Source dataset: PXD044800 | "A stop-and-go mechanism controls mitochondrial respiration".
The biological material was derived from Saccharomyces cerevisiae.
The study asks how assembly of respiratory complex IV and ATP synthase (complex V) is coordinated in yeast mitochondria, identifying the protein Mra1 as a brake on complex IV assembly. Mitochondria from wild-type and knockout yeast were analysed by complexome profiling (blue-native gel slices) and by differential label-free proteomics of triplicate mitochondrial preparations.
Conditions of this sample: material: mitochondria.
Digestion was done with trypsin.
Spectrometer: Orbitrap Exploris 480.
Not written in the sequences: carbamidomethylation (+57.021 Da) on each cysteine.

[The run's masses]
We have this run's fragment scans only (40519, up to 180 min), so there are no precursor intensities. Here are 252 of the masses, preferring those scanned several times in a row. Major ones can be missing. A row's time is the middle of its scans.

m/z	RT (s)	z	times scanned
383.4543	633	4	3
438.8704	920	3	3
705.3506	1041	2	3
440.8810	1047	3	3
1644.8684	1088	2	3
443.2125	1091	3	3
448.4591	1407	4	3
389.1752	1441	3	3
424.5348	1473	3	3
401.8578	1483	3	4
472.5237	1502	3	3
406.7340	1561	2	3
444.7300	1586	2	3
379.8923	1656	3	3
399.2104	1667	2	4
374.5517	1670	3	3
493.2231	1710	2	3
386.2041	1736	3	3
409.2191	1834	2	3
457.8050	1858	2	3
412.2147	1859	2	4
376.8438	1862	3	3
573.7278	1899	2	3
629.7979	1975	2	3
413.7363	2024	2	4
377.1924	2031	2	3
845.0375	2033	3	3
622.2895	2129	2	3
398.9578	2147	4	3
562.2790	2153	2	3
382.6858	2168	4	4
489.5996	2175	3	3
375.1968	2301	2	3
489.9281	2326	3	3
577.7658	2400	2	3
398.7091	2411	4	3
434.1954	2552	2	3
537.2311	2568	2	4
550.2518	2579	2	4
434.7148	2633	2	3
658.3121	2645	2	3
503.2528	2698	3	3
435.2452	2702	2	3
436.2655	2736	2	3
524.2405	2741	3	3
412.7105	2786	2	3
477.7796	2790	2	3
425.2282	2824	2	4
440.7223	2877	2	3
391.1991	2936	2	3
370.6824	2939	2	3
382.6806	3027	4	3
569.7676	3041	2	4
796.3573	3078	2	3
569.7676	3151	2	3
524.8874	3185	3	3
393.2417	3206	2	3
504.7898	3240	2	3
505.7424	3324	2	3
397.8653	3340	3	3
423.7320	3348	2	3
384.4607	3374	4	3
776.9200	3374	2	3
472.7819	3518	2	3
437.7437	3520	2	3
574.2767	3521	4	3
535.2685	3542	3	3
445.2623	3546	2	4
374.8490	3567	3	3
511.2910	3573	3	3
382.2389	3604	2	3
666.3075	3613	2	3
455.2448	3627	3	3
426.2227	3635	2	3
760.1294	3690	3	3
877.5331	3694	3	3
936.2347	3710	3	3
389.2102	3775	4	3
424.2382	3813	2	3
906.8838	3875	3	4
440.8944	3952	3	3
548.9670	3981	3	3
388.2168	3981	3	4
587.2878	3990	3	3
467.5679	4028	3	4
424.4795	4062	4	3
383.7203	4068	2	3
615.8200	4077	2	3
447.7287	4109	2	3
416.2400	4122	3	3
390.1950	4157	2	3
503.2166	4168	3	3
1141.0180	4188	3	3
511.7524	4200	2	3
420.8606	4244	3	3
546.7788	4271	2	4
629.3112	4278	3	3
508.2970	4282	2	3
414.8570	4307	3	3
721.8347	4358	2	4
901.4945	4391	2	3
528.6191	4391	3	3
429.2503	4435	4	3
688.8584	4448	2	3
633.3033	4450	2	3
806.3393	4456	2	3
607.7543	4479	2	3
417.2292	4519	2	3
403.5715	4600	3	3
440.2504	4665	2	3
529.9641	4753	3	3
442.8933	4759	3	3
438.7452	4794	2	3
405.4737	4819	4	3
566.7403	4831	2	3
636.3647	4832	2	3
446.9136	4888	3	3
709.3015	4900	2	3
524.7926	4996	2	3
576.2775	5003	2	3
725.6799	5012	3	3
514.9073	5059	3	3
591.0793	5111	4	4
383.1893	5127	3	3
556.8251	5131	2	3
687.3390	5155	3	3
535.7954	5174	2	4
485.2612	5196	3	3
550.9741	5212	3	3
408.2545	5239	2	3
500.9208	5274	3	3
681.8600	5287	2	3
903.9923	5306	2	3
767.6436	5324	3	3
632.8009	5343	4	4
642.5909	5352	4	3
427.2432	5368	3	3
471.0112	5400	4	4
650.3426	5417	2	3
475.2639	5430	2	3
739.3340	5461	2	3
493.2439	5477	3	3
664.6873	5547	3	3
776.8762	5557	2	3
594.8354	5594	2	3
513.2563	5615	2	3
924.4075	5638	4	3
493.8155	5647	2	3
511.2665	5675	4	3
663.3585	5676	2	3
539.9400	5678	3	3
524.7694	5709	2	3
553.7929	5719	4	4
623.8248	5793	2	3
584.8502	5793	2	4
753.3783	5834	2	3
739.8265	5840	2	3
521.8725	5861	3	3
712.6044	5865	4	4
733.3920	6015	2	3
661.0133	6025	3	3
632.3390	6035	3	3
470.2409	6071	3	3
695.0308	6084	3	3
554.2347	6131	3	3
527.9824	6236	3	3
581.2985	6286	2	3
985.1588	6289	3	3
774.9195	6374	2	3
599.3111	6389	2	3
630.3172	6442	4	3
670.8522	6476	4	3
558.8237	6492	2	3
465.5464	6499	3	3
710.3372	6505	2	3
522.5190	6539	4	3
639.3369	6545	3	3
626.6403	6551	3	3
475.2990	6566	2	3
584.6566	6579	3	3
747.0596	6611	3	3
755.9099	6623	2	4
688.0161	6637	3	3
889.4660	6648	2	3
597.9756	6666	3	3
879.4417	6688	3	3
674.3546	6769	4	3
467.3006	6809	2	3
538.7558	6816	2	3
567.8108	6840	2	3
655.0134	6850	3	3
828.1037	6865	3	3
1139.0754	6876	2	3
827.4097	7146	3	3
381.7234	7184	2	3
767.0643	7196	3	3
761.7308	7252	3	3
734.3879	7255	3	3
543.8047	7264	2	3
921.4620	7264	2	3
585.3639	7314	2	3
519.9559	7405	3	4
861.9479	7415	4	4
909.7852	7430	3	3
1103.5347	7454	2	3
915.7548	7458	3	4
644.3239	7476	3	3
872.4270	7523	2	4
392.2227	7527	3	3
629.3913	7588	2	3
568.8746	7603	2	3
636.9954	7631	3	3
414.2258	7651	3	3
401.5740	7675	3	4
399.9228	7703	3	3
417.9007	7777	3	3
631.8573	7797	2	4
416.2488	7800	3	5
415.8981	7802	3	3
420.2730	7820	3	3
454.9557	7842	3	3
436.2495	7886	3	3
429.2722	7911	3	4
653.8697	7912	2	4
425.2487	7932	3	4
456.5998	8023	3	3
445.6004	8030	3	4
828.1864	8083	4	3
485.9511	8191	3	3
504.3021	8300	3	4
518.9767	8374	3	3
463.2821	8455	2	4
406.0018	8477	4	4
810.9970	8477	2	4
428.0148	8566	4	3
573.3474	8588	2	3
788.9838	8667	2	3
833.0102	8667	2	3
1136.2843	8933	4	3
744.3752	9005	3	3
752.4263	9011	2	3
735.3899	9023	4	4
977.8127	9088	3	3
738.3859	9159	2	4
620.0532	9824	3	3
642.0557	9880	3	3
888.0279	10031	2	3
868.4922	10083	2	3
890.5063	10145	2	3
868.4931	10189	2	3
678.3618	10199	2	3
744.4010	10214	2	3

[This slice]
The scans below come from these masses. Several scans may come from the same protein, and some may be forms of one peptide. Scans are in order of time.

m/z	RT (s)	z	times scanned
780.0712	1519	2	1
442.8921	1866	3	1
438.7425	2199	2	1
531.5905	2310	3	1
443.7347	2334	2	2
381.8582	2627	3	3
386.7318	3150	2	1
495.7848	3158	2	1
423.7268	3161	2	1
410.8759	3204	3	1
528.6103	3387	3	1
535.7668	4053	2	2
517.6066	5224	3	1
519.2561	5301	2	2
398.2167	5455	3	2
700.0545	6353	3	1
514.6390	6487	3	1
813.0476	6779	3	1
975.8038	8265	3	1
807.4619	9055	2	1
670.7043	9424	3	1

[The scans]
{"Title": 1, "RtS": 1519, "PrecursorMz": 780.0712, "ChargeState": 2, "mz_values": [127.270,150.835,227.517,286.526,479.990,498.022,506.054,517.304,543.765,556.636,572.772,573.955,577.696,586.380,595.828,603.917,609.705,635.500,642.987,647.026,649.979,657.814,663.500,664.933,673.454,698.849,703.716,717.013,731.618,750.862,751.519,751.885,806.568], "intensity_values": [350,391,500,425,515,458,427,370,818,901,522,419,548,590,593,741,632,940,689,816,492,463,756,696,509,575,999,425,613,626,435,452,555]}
Putative peptide: no peptide assigned

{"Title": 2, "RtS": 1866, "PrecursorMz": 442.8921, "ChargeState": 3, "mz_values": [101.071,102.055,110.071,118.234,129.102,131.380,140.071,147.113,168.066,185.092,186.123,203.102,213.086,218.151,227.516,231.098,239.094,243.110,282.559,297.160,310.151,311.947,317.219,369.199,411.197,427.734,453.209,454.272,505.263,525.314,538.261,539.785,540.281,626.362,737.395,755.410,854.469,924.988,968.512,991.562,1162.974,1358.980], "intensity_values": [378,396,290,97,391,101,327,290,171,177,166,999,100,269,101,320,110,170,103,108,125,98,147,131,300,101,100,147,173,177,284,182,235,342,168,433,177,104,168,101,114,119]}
Putative peptide: TEQNVETAHVAK
Posterior probability: 0.99
Other candidates: none found
Source protein: ATP synthase subunit H, mitochondrial (ATP14, Q12349)
Assigned peaks: 203.102 (a2), 755.410 (y7), 102.055 (imm. E), 129.102 (y1-H2O), 101.071 (imm. Q), 626.362 (y6), 231.098 (b2), 147.113 (y1), 110.071 (imm. H), 218.151 (y2), 540.281 (y10-NH3^2), 539.785 (y10-H2O^2), 525.314 (y5), 854.469 (y8), 243.110 (int QN), 737.395 (y7-H2O), 968.512 (y9), 454.272 (y4), 317.219 (y3), 369.199 (y7-H2O^2), 310.151 (int TAH), 427.734 (y8^2), 213.086 (b2-H2O)

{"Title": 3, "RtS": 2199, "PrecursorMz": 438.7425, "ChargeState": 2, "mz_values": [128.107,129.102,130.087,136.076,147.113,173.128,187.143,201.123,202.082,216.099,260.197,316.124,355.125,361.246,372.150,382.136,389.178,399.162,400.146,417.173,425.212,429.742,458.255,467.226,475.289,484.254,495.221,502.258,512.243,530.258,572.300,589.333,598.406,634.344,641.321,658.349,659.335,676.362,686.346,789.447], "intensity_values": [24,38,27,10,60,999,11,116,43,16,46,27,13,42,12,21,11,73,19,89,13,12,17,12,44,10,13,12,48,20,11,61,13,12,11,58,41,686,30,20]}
Putative peptide: SLSNNTLK
Posterior probability: 0.99
Other candidates: none found
Source protein: Probable proline--tRNA ligase, mitochondrial (AIM10, P39965)
Assigned peaks: 173.128 (a2), 676.362 (y6), 201.123 (b2), 417.173 (int SNNT), 589.333 (y5), 147.113 (y1), 658.349 (y6-H2O), 260.197 (y2), 475.289 (y4), 202.082 (int SN), 361.246 (y3), 659.335 (y6-NH3), 129.102 (y1-H2O), 130.087 (y1-NH3), 316.124 (int SNN), 789.447 (y7), 216.099 (int NT), 429.742 (prec-H2O^2), 572.300 (y5-NH3)

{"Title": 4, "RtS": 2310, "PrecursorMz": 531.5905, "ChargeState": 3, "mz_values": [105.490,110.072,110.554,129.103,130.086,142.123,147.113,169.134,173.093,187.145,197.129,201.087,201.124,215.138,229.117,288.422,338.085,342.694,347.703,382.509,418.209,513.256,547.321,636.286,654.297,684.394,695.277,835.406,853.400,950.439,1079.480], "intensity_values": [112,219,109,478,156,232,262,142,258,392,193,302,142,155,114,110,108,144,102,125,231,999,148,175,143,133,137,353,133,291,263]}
Putative peptide: LTAEVEN[+0.9840]AKCQNSK
Posterior probability: 0.98
Other candidates: none found
Assigned peaks: 129.103 (y1-H2O), 187.145 (a2), 835.406 (y7), 950.439 (y8), 1079.480 (y9), 147.113 (y1), 418.209 (y7^2), 197.129 (b2-H2O), 636.286 (y5), 130.086 (y1-NH3), 215.138 (b2), 654.297 (y11^2)

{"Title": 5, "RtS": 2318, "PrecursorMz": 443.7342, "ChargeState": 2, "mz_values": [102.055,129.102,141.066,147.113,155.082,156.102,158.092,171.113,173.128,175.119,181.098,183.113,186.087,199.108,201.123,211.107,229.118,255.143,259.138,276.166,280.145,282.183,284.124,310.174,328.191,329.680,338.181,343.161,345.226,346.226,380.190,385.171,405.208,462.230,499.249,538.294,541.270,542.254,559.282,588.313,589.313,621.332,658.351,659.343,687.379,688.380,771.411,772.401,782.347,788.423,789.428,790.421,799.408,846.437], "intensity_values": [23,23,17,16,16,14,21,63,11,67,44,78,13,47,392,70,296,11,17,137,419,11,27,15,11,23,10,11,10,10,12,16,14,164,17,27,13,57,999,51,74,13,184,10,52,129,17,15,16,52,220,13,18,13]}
Putative peptide: EVVPGETR
Posterior probability: 0.99
Other candidates: none found
Source protein: MICOS complex subunit MIC12 (MIC12, P38341)
Assigned peaks: 559.282 (y5), 280.145 (y5^2), 201.123 (a2), 229.118 (b2), 658.351 (y6), 462.230 (y4), 276.166 (y2), 211.107 (b2-H2O), 175.119 (y1), 542.254 (y5-NH3), 284.124 (int PGE), 102.055 (a1), 329.680 (y6^2), 158.092 (y1-NH3), 259.138 (y2-NH3), 385.171 (int PGET), 155.082 (int PG), 310.174 (b3-H2O), 405.208 (y3), 541.270 (y5-H2O)

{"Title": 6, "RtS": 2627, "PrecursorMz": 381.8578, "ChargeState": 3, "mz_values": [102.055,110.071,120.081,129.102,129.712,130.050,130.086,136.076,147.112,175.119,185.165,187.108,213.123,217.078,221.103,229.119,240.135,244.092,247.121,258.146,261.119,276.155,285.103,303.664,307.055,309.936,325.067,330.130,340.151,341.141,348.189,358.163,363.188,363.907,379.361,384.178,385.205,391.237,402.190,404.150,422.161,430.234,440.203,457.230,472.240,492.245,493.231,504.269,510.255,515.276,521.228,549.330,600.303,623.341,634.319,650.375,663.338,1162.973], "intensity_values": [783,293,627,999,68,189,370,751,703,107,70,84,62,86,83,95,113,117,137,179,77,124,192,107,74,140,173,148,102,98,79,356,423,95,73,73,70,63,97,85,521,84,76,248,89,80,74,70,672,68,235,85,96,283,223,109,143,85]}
Putative peptide: M[+15.9949]HHVLFSEK
Posterior probability: 0.99
Other candidates: none found
Source protein: MIOREX complex component 3 (MRX3, P38172)
Assigned peaks: 129.102 (y1-H2O), 102.055 (imm. E), 147.112 (y1), 510.255 (y4), 120.081 (imm. F), 422.161 (b3), 363.188 (y3), 130.086 (y1-NH3), 358.163 (b3-CH4SO), 110.071 (imm. H), 623.341 (y5), 457.230 (b4-CH4SO), 521.228 (b4), 634.319 (b5), 285.103 (b2), 258.146 (y2-H2O), 247.121 (y4-NH3^2), 276.155 (y2), 303.664 (y5-NH3^2), 404.150 (b3-H2O), 430.234 (y7^2), 221.103 (b2-CH4SO), 492.245 (y4-H2O), 261.119 (b4^2), 493.231 (y4-NH3)

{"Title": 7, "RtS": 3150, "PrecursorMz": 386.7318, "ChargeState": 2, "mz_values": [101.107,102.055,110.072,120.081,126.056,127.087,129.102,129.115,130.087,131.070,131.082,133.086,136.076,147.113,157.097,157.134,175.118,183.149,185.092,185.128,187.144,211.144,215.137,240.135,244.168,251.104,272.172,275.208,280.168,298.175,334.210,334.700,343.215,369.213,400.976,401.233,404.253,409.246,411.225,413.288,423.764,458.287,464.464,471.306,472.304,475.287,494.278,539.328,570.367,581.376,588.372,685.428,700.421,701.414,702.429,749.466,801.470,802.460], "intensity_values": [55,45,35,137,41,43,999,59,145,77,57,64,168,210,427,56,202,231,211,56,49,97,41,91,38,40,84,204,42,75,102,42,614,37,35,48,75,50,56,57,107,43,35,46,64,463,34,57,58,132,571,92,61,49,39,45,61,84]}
Putative peptide: SPLAEKK
Posterior probability: 0.99
Other candidates: none found
Source protein: Mitochondrial distribution and morphology protein 38 (MDM38, Q08179)
Assigned peaks: 129.102 (y1-H2O), 343.215 (y6^2), 588.372 (y5), 475.287 (y4), 157.097 (a2), 183.149 (int PL-CO), 185.092 (b2), 147.113 (y1), 275.208 (y2), 130.087 (y1-NH3), 334.210 (y6-H2O^2), 211.144 (int PL), 685.428 (y6), 404.253 (y3), 298.175 (b3), 570.367 (y5-H2O), 157.134 (int LA-CO), 411.225 (int PLAE), 185.128 (int LA), 101.107 (imm. K), 102.055 (imm. E), 334.700 (y6-NH3^2), 280.168 (b3-H2O), 369.213 (b4)

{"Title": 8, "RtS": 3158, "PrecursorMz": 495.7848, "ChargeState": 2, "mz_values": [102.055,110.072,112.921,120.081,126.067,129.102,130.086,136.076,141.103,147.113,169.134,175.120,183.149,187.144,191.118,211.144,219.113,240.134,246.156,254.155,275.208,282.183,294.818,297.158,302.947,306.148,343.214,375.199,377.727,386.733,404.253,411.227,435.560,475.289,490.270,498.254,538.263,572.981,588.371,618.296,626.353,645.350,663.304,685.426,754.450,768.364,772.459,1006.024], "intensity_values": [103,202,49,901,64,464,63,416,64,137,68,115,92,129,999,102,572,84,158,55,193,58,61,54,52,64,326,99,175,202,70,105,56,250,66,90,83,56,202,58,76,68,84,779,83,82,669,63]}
Against scan 7, this peptide measures about 218.11 Da heavier. Recurring here: that scan's y1, y2, y3, y4, y5, y6 and y6^2.
Putative peptide: AFSPLAEKK
Posterior probability: 0.99
Other candidates: none found
Source protein: Mitochondrial distribution and morphology protein 38 (MDM38, Q08179)
Assigned peaks: 191.118 (a2), 120.081 (imm. F), 685.426 (y6), 772.459 (y7), 219.113 (b2), 129.102 (y1-H2O), 343.214 (y6^2), 475.289 (y4), 588.371 (y5), 386.733 (y7^2), 275.208 (y2), 377.727 (y7-H2O^2), 147.113 (y1), 411.227 (int PLAE), 102.055 (imm. E), 211.144 (int PL), 183.149 (int PL-CO), 754.450 (y7-H2O), 404.253 (y3), 306.148 (b3), 130.086 (y1-NH3), 282.183 (int PLA)

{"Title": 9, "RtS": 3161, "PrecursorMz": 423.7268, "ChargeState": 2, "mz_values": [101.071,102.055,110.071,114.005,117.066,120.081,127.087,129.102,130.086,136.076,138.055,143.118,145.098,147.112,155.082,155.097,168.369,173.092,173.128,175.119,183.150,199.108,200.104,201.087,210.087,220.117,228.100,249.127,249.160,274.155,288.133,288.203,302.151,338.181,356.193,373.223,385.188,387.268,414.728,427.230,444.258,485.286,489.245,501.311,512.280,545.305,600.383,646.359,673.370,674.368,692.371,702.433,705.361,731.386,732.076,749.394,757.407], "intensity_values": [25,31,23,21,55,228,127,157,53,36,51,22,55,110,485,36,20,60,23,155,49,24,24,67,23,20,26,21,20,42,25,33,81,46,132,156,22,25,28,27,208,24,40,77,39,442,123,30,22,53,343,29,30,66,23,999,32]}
Putative peptide: PGFTAPTR
Posterior probability: 0.99
Other candidates: none found
Source protein: Protein ISD11 (ISD11, Q6Q560)
Assigned peaks: 749.394 (y7), 155.082 (b2), 545.305 (y5), 692.371 (y6), 120.081 (imm. F), 444.258 (y4), 373.223 (y3), 175.119 (y1), 356.193 (y3-NH3), 127.087 (a2), 302.151 (b3), 731.386 (y7-H2O), 173.092 (int TA), 145.098 (int TA-CO), 674.368 (y6-H2O), 338.181 (y6-NH3^2), 274.155 (a3), 427.230 (y4-NH3), 199.108 (int PT), 385.188 (b4-H2O)

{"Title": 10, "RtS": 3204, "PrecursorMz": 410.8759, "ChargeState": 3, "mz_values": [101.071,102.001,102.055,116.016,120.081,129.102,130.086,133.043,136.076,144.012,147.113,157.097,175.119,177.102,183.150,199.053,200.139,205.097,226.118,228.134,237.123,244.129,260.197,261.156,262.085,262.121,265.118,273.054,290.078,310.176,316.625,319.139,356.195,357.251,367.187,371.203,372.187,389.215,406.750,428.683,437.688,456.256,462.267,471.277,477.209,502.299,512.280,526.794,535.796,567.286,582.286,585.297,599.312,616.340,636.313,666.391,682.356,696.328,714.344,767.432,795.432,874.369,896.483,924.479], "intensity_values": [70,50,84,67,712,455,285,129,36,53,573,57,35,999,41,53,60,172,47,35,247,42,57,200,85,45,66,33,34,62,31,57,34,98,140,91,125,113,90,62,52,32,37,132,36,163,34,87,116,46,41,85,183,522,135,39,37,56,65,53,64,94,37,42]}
Putative peptide: CEEGRLEPLK
Posterior probability: 0.99
Other candidates: none found
Source protein: Probable proline--tRNA ligase, mitochondrial (AIM10, P39965)
Assigned peaks: 147.113 (y1), 129.102 (y1-H2O), 130.086 (y1-NH3), 471.277 (y8^2), 133.043 (a1), 535.796 (y9^2), 357.251 (y3), 874.369 (b7), 406.750 (y7^2), 526.794 (y9-H2O^2), 262.085 (a2), 102.055 (imm. E), 428.683 (b7-H2O^2), 260.197 (y2), 437.688 (b7^2), 462.267 (y8-H2O^2), 477.209 (b8-H2O^2), 290.078 (b2), 456.256 (int EGRL), 316.625 (b5^2)

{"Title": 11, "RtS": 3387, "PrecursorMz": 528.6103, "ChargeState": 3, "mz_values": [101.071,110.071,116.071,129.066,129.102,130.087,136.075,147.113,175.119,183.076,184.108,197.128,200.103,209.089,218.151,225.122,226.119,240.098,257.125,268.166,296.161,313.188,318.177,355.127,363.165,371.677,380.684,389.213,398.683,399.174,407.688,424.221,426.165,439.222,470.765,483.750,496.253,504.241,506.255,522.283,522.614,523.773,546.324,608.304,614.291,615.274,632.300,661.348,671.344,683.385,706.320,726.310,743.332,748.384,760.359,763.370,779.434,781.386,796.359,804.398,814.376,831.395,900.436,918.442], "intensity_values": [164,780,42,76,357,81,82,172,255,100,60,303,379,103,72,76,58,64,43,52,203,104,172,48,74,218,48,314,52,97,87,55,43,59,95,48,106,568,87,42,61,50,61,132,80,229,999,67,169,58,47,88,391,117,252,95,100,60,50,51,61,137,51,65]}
Putative peptide: NKPNDHVLQVYEK
Posterior probability: 0.99
Other candidates: none found
Source protein: Probable proline--tRNA ligase, mitochondrial (AIM10, P39965)
Assigned peaks: 110.071 (imm. H), 129.102 (y1-H2O), 147.113 (y1), 671.344 (y11^2), 101.071 (imm. Q), 779.434 (y6), 136.075 (imm. Y), 130.087 (y1-NH3), 522.614 (prec-H2O^3), 439.222 (y3), 226.119 (b2-NH3), 523.773 (b9^2), 706.320 (b6)

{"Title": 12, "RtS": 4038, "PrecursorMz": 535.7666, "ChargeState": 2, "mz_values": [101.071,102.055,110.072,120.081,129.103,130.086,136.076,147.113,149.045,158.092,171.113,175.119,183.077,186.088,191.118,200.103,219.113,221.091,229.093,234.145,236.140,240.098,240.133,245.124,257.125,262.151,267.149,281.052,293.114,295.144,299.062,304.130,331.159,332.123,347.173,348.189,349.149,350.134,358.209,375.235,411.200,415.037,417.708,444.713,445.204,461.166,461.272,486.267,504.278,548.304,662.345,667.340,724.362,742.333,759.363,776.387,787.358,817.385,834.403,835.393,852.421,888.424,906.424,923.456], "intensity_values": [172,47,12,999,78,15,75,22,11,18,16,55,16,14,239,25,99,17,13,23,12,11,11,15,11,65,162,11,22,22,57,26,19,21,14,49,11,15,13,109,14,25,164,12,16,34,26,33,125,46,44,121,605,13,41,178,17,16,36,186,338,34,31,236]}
Putative peptide: FAQGYELSR
Posterior probability: 0.99
Other candidates: none found
Source protein: Mitochondrial distribution and morphology protein 38 (MDM38, Q08179)
Assigned peaks: 120.081 (imm. F), 724.362 (y6), 852.421 (y7), 191.118 (a2), 923.456 (y8), 835.393 (y7-NH3), 101.071 (imm. Q), 417.708 (y7-H2O^2), 504.278 (y4), 667.340 (y5), 375.235 (y3), 219.113 (b2), 136.076 (imm. Y), 262.151 (y2), 175.119 (y1), 102.055 (imm. E), 834.403 (y7-H2O), 486.267 (y4-H2O), 906.424 (y8-NH3), 200.103 (int AQ), 293.114 (int YE), 332.123 (int GYE-H2O), 158.092 (y1-NH3), 221.091 (int GY), 245.124 (y2-NH3), 350.134 (int GYE), 186.088 (int QG), 347.173 (b3), 358.209 (y3-NH3), 349.149 (int QGY), 257.125 (int AQG)

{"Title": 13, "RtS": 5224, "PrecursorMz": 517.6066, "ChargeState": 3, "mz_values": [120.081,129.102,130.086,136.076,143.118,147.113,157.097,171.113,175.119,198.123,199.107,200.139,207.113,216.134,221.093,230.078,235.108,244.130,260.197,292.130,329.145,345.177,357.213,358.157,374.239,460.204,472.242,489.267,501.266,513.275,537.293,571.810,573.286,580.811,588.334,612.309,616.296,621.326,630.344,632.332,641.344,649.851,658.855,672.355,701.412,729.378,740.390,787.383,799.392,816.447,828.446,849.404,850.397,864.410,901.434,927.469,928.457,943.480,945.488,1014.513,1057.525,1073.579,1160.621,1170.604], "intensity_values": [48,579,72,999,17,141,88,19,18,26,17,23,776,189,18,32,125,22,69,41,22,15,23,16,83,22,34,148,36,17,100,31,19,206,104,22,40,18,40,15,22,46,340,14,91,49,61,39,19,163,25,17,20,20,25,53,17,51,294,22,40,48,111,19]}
Putative peptide: AYGVSKEDLVDNLK
Posterior probability: 0.99
Other candidates: none found
Source protein: Mitochondrial distribution and morphology protein 38 (MDM38, Q08179)
Assigned peaks: 136.076 (imm. Y), 207.113 (a2), 129.102 (y1-H2O), 658.855 (y12^2), 945.488 (y8), 580.811 (y10^2), 216.134 (int SK), 816.447 (y7), 489.267 (y4), 147.113 (y1), 235.108 (b2), 1160.621 (y10), 588.334 (y5), 537.293 (y9^2), 701.412 (y6), 157.097 (int GV), 374.239 (y3), 130.086 (y1-NH3), 260.197 (y2), 740.390 (y13^2), 927.469 (y8-H2O), 1073.579 (y9), 649.851 (y12-H2O^2), 292.130 (b3), 630.344 (y11^2), 472.242 (y4-NH3), 230.078 (int DN), 571.810 (y10-H2O^2), 198.123 (int SK-H2O), 357.213 (y3-NH3), 244.130 (int GVS), 329.145 (int VDN), 460.204 (int SKED), 850.397 (b8), 221.093 (int YG), 928.457 (y8-NH3), 345.177 (int SKE)

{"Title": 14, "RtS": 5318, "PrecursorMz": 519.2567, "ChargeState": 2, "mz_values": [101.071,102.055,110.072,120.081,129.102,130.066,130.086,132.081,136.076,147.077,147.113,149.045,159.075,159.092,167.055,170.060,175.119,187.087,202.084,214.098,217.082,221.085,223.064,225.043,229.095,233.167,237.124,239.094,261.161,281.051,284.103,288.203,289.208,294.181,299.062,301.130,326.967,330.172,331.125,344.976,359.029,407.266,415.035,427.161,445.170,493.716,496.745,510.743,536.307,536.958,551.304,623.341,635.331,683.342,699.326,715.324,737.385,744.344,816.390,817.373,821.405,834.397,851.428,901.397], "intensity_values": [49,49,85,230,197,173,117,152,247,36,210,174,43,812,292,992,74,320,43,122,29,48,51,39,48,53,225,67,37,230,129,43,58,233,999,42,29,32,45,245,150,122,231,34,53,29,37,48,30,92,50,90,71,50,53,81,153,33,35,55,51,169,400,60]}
Putative peptide: WNNSELFK
Posterior probability: 0.99
Other candidates: none found
Source protein: Probable proline--tRNA ligase, mitochondrial (AIM10, P39965)
Assigned peaks: 159.092 (imm. W), 851.428 (y7), 294.181 (y2), 120.081 (imm. F), 147.113 (y1), 129.102 (y1-H2O), 834.397 (y7-NH3), 737.385 (y6), 284.103 (b2-NH3), 407.266 (y3), 130.086 (y1-NH3), 623.341 (y5), 445.170 (int NNSE), 102.055 (imm. E), 510.743 (prec-NH3^2), 331.125 (int NSE), 301.130 (b2), 536.307 (y4)

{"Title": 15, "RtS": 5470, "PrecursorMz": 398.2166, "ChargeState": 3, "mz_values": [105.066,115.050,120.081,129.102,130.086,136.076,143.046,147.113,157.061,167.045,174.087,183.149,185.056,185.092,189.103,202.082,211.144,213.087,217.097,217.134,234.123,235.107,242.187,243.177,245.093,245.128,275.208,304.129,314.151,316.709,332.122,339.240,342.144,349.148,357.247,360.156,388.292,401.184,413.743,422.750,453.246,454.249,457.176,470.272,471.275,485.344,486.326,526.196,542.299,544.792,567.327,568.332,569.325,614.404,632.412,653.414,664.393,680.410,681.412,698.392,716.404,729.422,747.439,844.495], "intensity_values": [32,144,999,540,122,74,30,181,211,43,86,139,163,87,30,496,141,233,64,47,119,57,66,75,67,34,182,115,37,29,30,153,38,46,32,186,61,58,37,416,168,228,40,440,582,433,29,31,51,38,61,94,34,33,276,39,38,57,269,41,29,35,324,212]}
Putative peptide: SNFPDFPLKK
Posterior probability: 0.99
Other candidates: none found
Source protein: Probable proline--tRNA ligase, mitochondrial (AIM10, P39965)
Assigned peaks: 120.081 (imm. F), 129.102 (y1-H2O), 202.082 (b2), 485.344 (y4), 422.750 (y7^2), 747.439 (y6), 632.412 (y5), 213.087 (int PD), 844.495 (y7), 360.156 (int FPD), 275.208 (y2), 147.113 (y1), 185.056 (b2-NH3), 339.240 (int PLK), 211.144 (int PL), 183.149 (int PL-CO), 130.086 (y1-NH3), 185.092 (int PD-CO), 174.087 (a2), 243.177 (y4^2), 242.187 (int LK), 388.292 (y3), 217.134 (int FP-CO), 349.148 (b3), 544.792 (y9-NH3^2), 413.743 (y7-H2O^2), 245.128 (int FP), 332.122 (b3-NH3), 316.709 (y5^2)

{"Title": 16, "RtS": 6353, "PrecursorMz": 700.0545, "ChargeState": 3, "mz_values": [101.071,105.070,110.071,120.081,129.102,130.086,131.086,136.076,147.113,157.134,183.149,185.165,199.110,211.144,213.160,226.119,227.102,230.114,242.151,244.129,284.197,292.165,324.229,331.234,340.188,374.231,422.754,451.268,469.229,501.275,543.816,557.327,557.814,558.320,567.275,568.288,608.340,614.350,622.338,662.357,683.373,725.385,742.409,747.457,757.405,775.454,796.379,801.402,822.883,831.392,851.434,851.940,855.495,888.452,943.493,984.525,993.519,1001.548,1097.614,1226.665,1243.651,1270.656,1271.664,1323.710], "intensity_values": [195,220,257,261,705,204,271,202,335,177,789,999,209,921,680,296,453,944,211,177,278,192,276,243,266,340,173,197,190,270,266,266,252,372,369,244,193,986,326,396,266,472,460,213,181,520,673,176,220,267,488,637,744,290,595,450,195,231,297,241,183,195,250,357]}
Putative peptide: PPQKPNLPELELQGPEALK
Posterior probability: 0.99
Other candidates: none found
Source protein: ATP synthase subunit H, mitochondrial (ATP14, Q12349)
Assigned peaks: 614.350 (y6), 855.495 (y8), 129.102 (y1-H2O), 775.454 (b7), 725.385 (y7-NH3), 742.409 (y7), 984.525 (y9), 662.357 (b6), 1323.710 (y12), 147.113 (y1), 622.338 (b11^2), 1097.614 (y10), 501.275 (b9^2), 557.327 (y5), 340.188 (int LPE), 557.814 (b10^2), 331.234 (y3), 1226.665 (y11), 1001.548 (b9), 130.086 (y1-NH3), 451.268 (b4), 101.071 (imm. Q), 469.229 (int PELE), 1243.651 (b11)

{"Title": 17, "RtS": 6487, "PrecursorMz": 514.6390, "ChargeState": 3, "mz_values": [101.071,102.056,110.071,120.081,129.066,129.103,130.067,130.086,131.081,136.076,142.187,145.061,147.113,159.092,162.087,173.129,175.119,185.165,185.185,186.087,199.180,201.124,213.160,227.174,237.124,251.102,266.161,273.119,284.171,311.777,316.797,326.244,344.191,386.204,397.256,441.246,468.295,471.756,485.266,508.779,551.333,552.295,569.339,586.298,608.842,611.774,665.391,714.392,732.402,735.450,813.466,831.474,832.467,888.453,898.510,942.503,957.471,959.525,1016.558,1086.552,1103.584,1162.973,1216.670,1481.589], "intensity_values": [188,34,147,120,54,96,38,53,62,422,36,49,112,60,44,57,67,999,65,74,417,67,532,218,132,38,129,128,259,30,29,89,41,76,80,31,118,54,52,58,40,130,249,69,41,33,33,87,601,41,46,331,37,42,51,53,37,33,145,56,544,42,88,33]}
Putative peptide: LVLLSGQVYTALHK
Posterior probability: 0.99
Other candidates: none found
Source protein: 2-oxoglutarate dehydrogenase, mitochondrial (KGD1, P20967)
Assigned peaks: 185.165 (a2), 732.402 (y6), 1103.584 (y10), 213.160 (b2), 136.076 (imm. Y), 199.180 (int LL-CO), 831.474 (y7), 284.171 (y2), 569.339 (y5), 227.174 (int LL), 101.071 (imm. Q), 110.071 (imm. H), 1016.558 (y9), 552.295 (y10^2), 266.161 (y2-H2O), 273.119 (int SGQ), 468.295 (y4), 147.113 (y1), 129.103 (y1-H2O), 326.244 (b3), 1216.670 (y11), 714.392 (y6-H2O), 397.256 (y3), 386.204 (int LSGQ), 186.087 (int GQ), 201.124 (int LS), 508.779 (y9^2), 173.129 (int LS-CO), 1086.552 (y10-NH3), 471.756 (y8-NH3^2), 130.086 (y1-NH3), 942.503 (y8-NH3), 145.061 (int SG), 813.466 (y7-H2O), 608.842 (y11^2), 551.333 (y5-H2O), 959.525 (y8)

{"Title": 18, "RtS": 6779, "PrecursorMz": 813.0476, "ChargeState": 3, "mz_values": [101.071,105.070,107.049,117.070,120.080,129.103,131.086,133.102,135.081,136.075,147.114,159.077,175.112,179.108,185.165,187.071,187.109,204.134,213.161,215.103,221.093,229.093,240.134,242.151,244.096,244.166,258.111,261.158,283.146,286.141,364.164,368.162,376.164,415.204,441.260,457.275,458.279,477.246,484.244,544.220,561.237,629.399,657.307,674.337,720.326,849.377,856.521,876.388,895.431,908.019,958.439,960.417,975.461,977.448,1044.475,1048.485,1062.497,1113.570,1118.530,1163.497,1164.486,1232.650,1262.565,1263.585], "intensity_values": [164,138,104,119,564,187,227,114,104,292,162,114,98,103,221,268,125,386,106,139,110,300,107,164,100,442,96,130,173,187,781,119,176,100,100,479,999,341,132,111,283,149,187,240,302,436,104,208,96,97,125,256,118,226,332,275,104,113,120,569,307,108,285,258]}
Putative peptide: NNFGQISDVSIVDAQENEICGK
Posterior probability: 0.99
Other candidates: none found
Source protein: Probable proline--tRNA ligase, mitochondrial (AIM10, P39965)
Assigned peaks: 364.164 (y3), 1163.497 (y10), 120.080 (imm. F), 849.377 (y7), 204.134 (y2), 477.246 (y4), 1044.475 (b10-H2O), 720.326 (y6), 229.093 (b2), 1262.565 (y11), 561.237 (b5), 1048.485 (y9), 187.071 (int DA), 960.417 (y8-NH3), 674.337 (b6), 977.448 (y8), 185.165 (int IV-CO), 876.388 (b8), 286.141 (int VDA), 129.103 (y1-H2O), 657.307 (b6-NH3), 376.164 (b3), 242.151 (int QI), 101.071 (imm. Q), 147.114 (y1), 215.103 (int DV), 958.439 (b9-NH3), 187.109 (y2-NH3), 975.461 (b9), 159.077 (int DA-CO), 544.220 (b5-NH3), 213.161 (int IV), 1062.497 (b10)

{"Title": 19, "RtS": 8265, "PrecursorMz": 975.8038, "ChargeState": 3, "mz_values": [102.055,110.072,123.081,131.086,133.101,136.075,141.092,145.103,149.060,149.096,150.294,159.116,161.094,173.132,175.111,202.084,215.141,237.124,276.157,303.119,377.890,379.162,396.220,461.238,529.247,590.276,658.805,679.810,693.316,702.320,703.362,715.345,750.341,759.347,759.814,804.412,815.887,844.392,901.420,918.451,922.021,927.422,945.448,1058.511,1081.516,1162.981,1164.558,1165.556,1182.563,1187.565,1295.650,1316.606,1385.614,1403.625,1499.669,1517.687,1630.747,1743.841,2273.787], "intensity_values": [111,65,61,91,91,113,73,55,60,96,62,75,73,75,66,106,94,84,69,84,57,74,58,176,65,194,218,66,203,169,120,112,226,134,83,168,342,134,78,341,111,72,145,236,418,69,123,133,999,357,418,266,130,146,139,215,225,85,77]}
Putative peptide: TSEFLHETLEESNLITYNTIENAEK
Posterior probability: 0.99
Other candidates: none found
Source protein: Mitochondrial distribution and morphology protein 38 (MDM38, Q08179)
Assigned peaks: 1182.563 (y10), 1081.516 (y9), 1295.650 (y11), 1187.565 (b10), 815.887 (b14^2), 918.451 (y8), 1316.606 (b11), 1058.511 (b9), 750.341 (b13-H2O^2), 1630.747 (b14), 658.805 (b11^2), 1517.687 (b13), 693.316 (b12-H2O^2), 590.276 (y5), 461.238 (y4), 702.320 (b12^2), 804.412 (y7), 1403.625 (b12), 945.448 (b8), 1499.669 (b13-H2O), 844.392 (b7), 759.347 (b13^2), 1165.556 (y10-NH3), 1385.614 (b12-H2O), 1164.558 (y10-H2O), 703.362 (y6), 136.075 (imm. Y), 715.345 (b6), 102.055 (imm. E), 202.084 (int SN), 215.141 (int TL), 1743.841 (b15), 901.420 (y8-NH3), 379.162 (int TYN), 161.094 (a2), 927.422 (b8-H2O), 276.157 (y2), 110.072 (imm. H)

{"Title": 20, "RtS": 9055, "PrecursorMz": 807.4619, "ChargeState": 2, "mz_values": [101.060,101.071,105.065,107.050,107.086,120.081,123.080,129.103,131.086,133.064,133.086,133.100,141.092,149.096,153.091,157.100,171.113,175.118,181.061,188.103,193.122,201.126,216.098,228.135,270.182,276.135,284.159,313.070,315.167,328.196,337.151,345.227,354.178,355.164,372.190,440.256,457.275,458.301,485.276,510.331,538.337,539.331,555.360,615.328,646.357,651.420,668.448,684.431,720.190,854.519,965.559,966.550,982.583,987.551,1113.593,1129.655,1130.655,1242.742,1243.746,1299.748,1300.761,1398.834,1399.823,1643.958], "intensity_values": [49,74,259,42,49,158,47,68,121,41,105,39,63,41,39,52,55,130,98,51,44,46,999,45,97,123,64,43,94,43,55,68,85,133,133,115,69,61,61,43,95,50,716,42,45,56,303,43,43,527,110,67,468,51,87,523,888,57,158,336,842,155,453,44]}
Putative peptide: SQVGLFQWLPLGLR
Posterior probability: 0.99
Other candidates: none found
Source protein: Probable proline--tRNA ligase, mitochondrial (AIM10, P39965)
Assigned peaks: 216.098 (b2), 555.360 (y5), 854.519 (y7), 1129.655 (y9), 982.583 (y8), 1299.748 (y11), 668.448 (y6), 120.081 (imm. F), 1398.834 (y12), 372.190 (b4), 355.164 (b4-NH3), 175.118 (y1), 276.135 (int FQ), 965.559 (y8-NH3), 270.182 (int VGL), 538.337 (y5-NH3), 315.167 (b3), 354.178 (b4-H2O), 101.071 (imm. Q), 457.275 (a5), 345.227 (y3), 458.301 (y4), 485.276 (b5), 1242.742 (y10), 651.420 (y6-NH3), 171.113 (int GL), 188.103 (a2), 228.135 (int QV), 328.196 (y3-NH3)

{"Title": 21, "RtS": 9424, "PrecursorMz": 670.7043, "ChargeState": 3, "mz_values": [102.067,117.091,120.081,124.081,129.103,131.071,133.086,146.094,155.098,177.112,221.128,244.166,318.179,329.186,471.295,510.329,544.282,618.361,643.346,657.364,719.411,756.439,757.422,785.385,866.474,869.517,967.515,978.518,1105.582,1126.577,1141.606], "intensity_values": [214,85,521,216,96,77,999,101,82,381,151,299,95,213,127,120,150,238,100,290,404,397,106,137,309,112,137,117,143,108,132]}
Putative peptide: IPSVLM[+15.9949]VLSSTFTFGGLPK
Posterior probability: 0.99
Other candidates: none found
Source protein: Mitochondrial distribution and morphology protein 38 (MDM38, Q08179)
Assigned peaks: 120.081 (imm. F), 719.411 (y7), 756.439 (b7), 866.474 (y8), 244.166 (y2), 657.364 (b6), 618.361 (y6), 544.282 (int PSVLM[+15.9949]), 967.515 (y9), 1141.606 (y11), 471.295 (y5), 510.329 (b5), 869.517 (b8), 643.346 (int PSVLM[+15.9949]V), 129.103 (y1-H2O)

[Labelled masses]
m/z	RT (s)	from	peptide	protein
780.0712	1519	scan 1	unlabelled	-
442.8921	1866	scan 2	TEQNVETAHVAK	ATP14
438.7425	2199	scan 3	SLSNNTLK	AIM10
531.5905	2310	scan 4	LTAEVEN[+0.9840]AKCQNSK	-
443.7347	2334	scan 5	EVVPGETR	MIC12
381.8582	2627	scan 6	M[+15.9949]HHVLFSEK	MRX3
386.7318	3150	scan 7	SPLAEKK	MDM38
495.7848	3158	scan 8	AFSPLAEKK	MDM38
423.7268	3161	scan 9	PGFTAPTR	ISD11
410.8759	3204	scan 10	CEEGRLEPLK	AIM10
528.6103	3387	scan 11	NKPNDHVLQVYEK	AIM10
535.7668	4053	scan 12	FAQGYELSR	MDM38
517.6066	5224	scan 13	AYGVSKEDLVDNLK	MDM38
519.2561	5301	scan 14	WNNSELFK	AIM10
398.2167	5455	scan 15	SNFPDFPLKK	AIM10
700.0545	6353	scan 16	PPQKPNLPELELQGPEALK	ATP14
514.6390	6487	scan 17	LVLLSGQVYTALHK	KGD1
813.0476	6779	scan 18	NNFGQISDVSIVDAQENEICGK	AIM10
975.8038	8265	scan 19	TSEFLHETLEESNLITYNTIENAEK	MDM38
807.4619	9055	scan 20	SQVGLFQWLPLGLR	AIM10
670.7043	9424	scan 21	IPSVLM[+15.9949]VLSSTFTFGGLPK	MDM38

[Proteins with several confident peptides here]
- Scans 2 and 16: 2 peptides of ATP synthase subunit H, mitochondrial (ATP14, Q12349). These scans cover residues 65-83 and 86-97 of its 124 residues.
- Scans 3, 10, 11, 14, 15, 18 and 20: 7 peptides of Probable proline--tRNA ligase, mitochondrial (AIM10, P39965). These scans cover residues 18-25, 42-55, 94-101, 299-311, 333-342 and 346-377 of its 576 residues.
- Scans 7, 8, 12, 13, 19 and 21: 6 peptides of Mitochondrial distribution and morphology protein 38 (MDM38, Q08179). These scans cover residues 115-123, 190-214, 322-335, 346-364 and 370-378 of its 573 residues.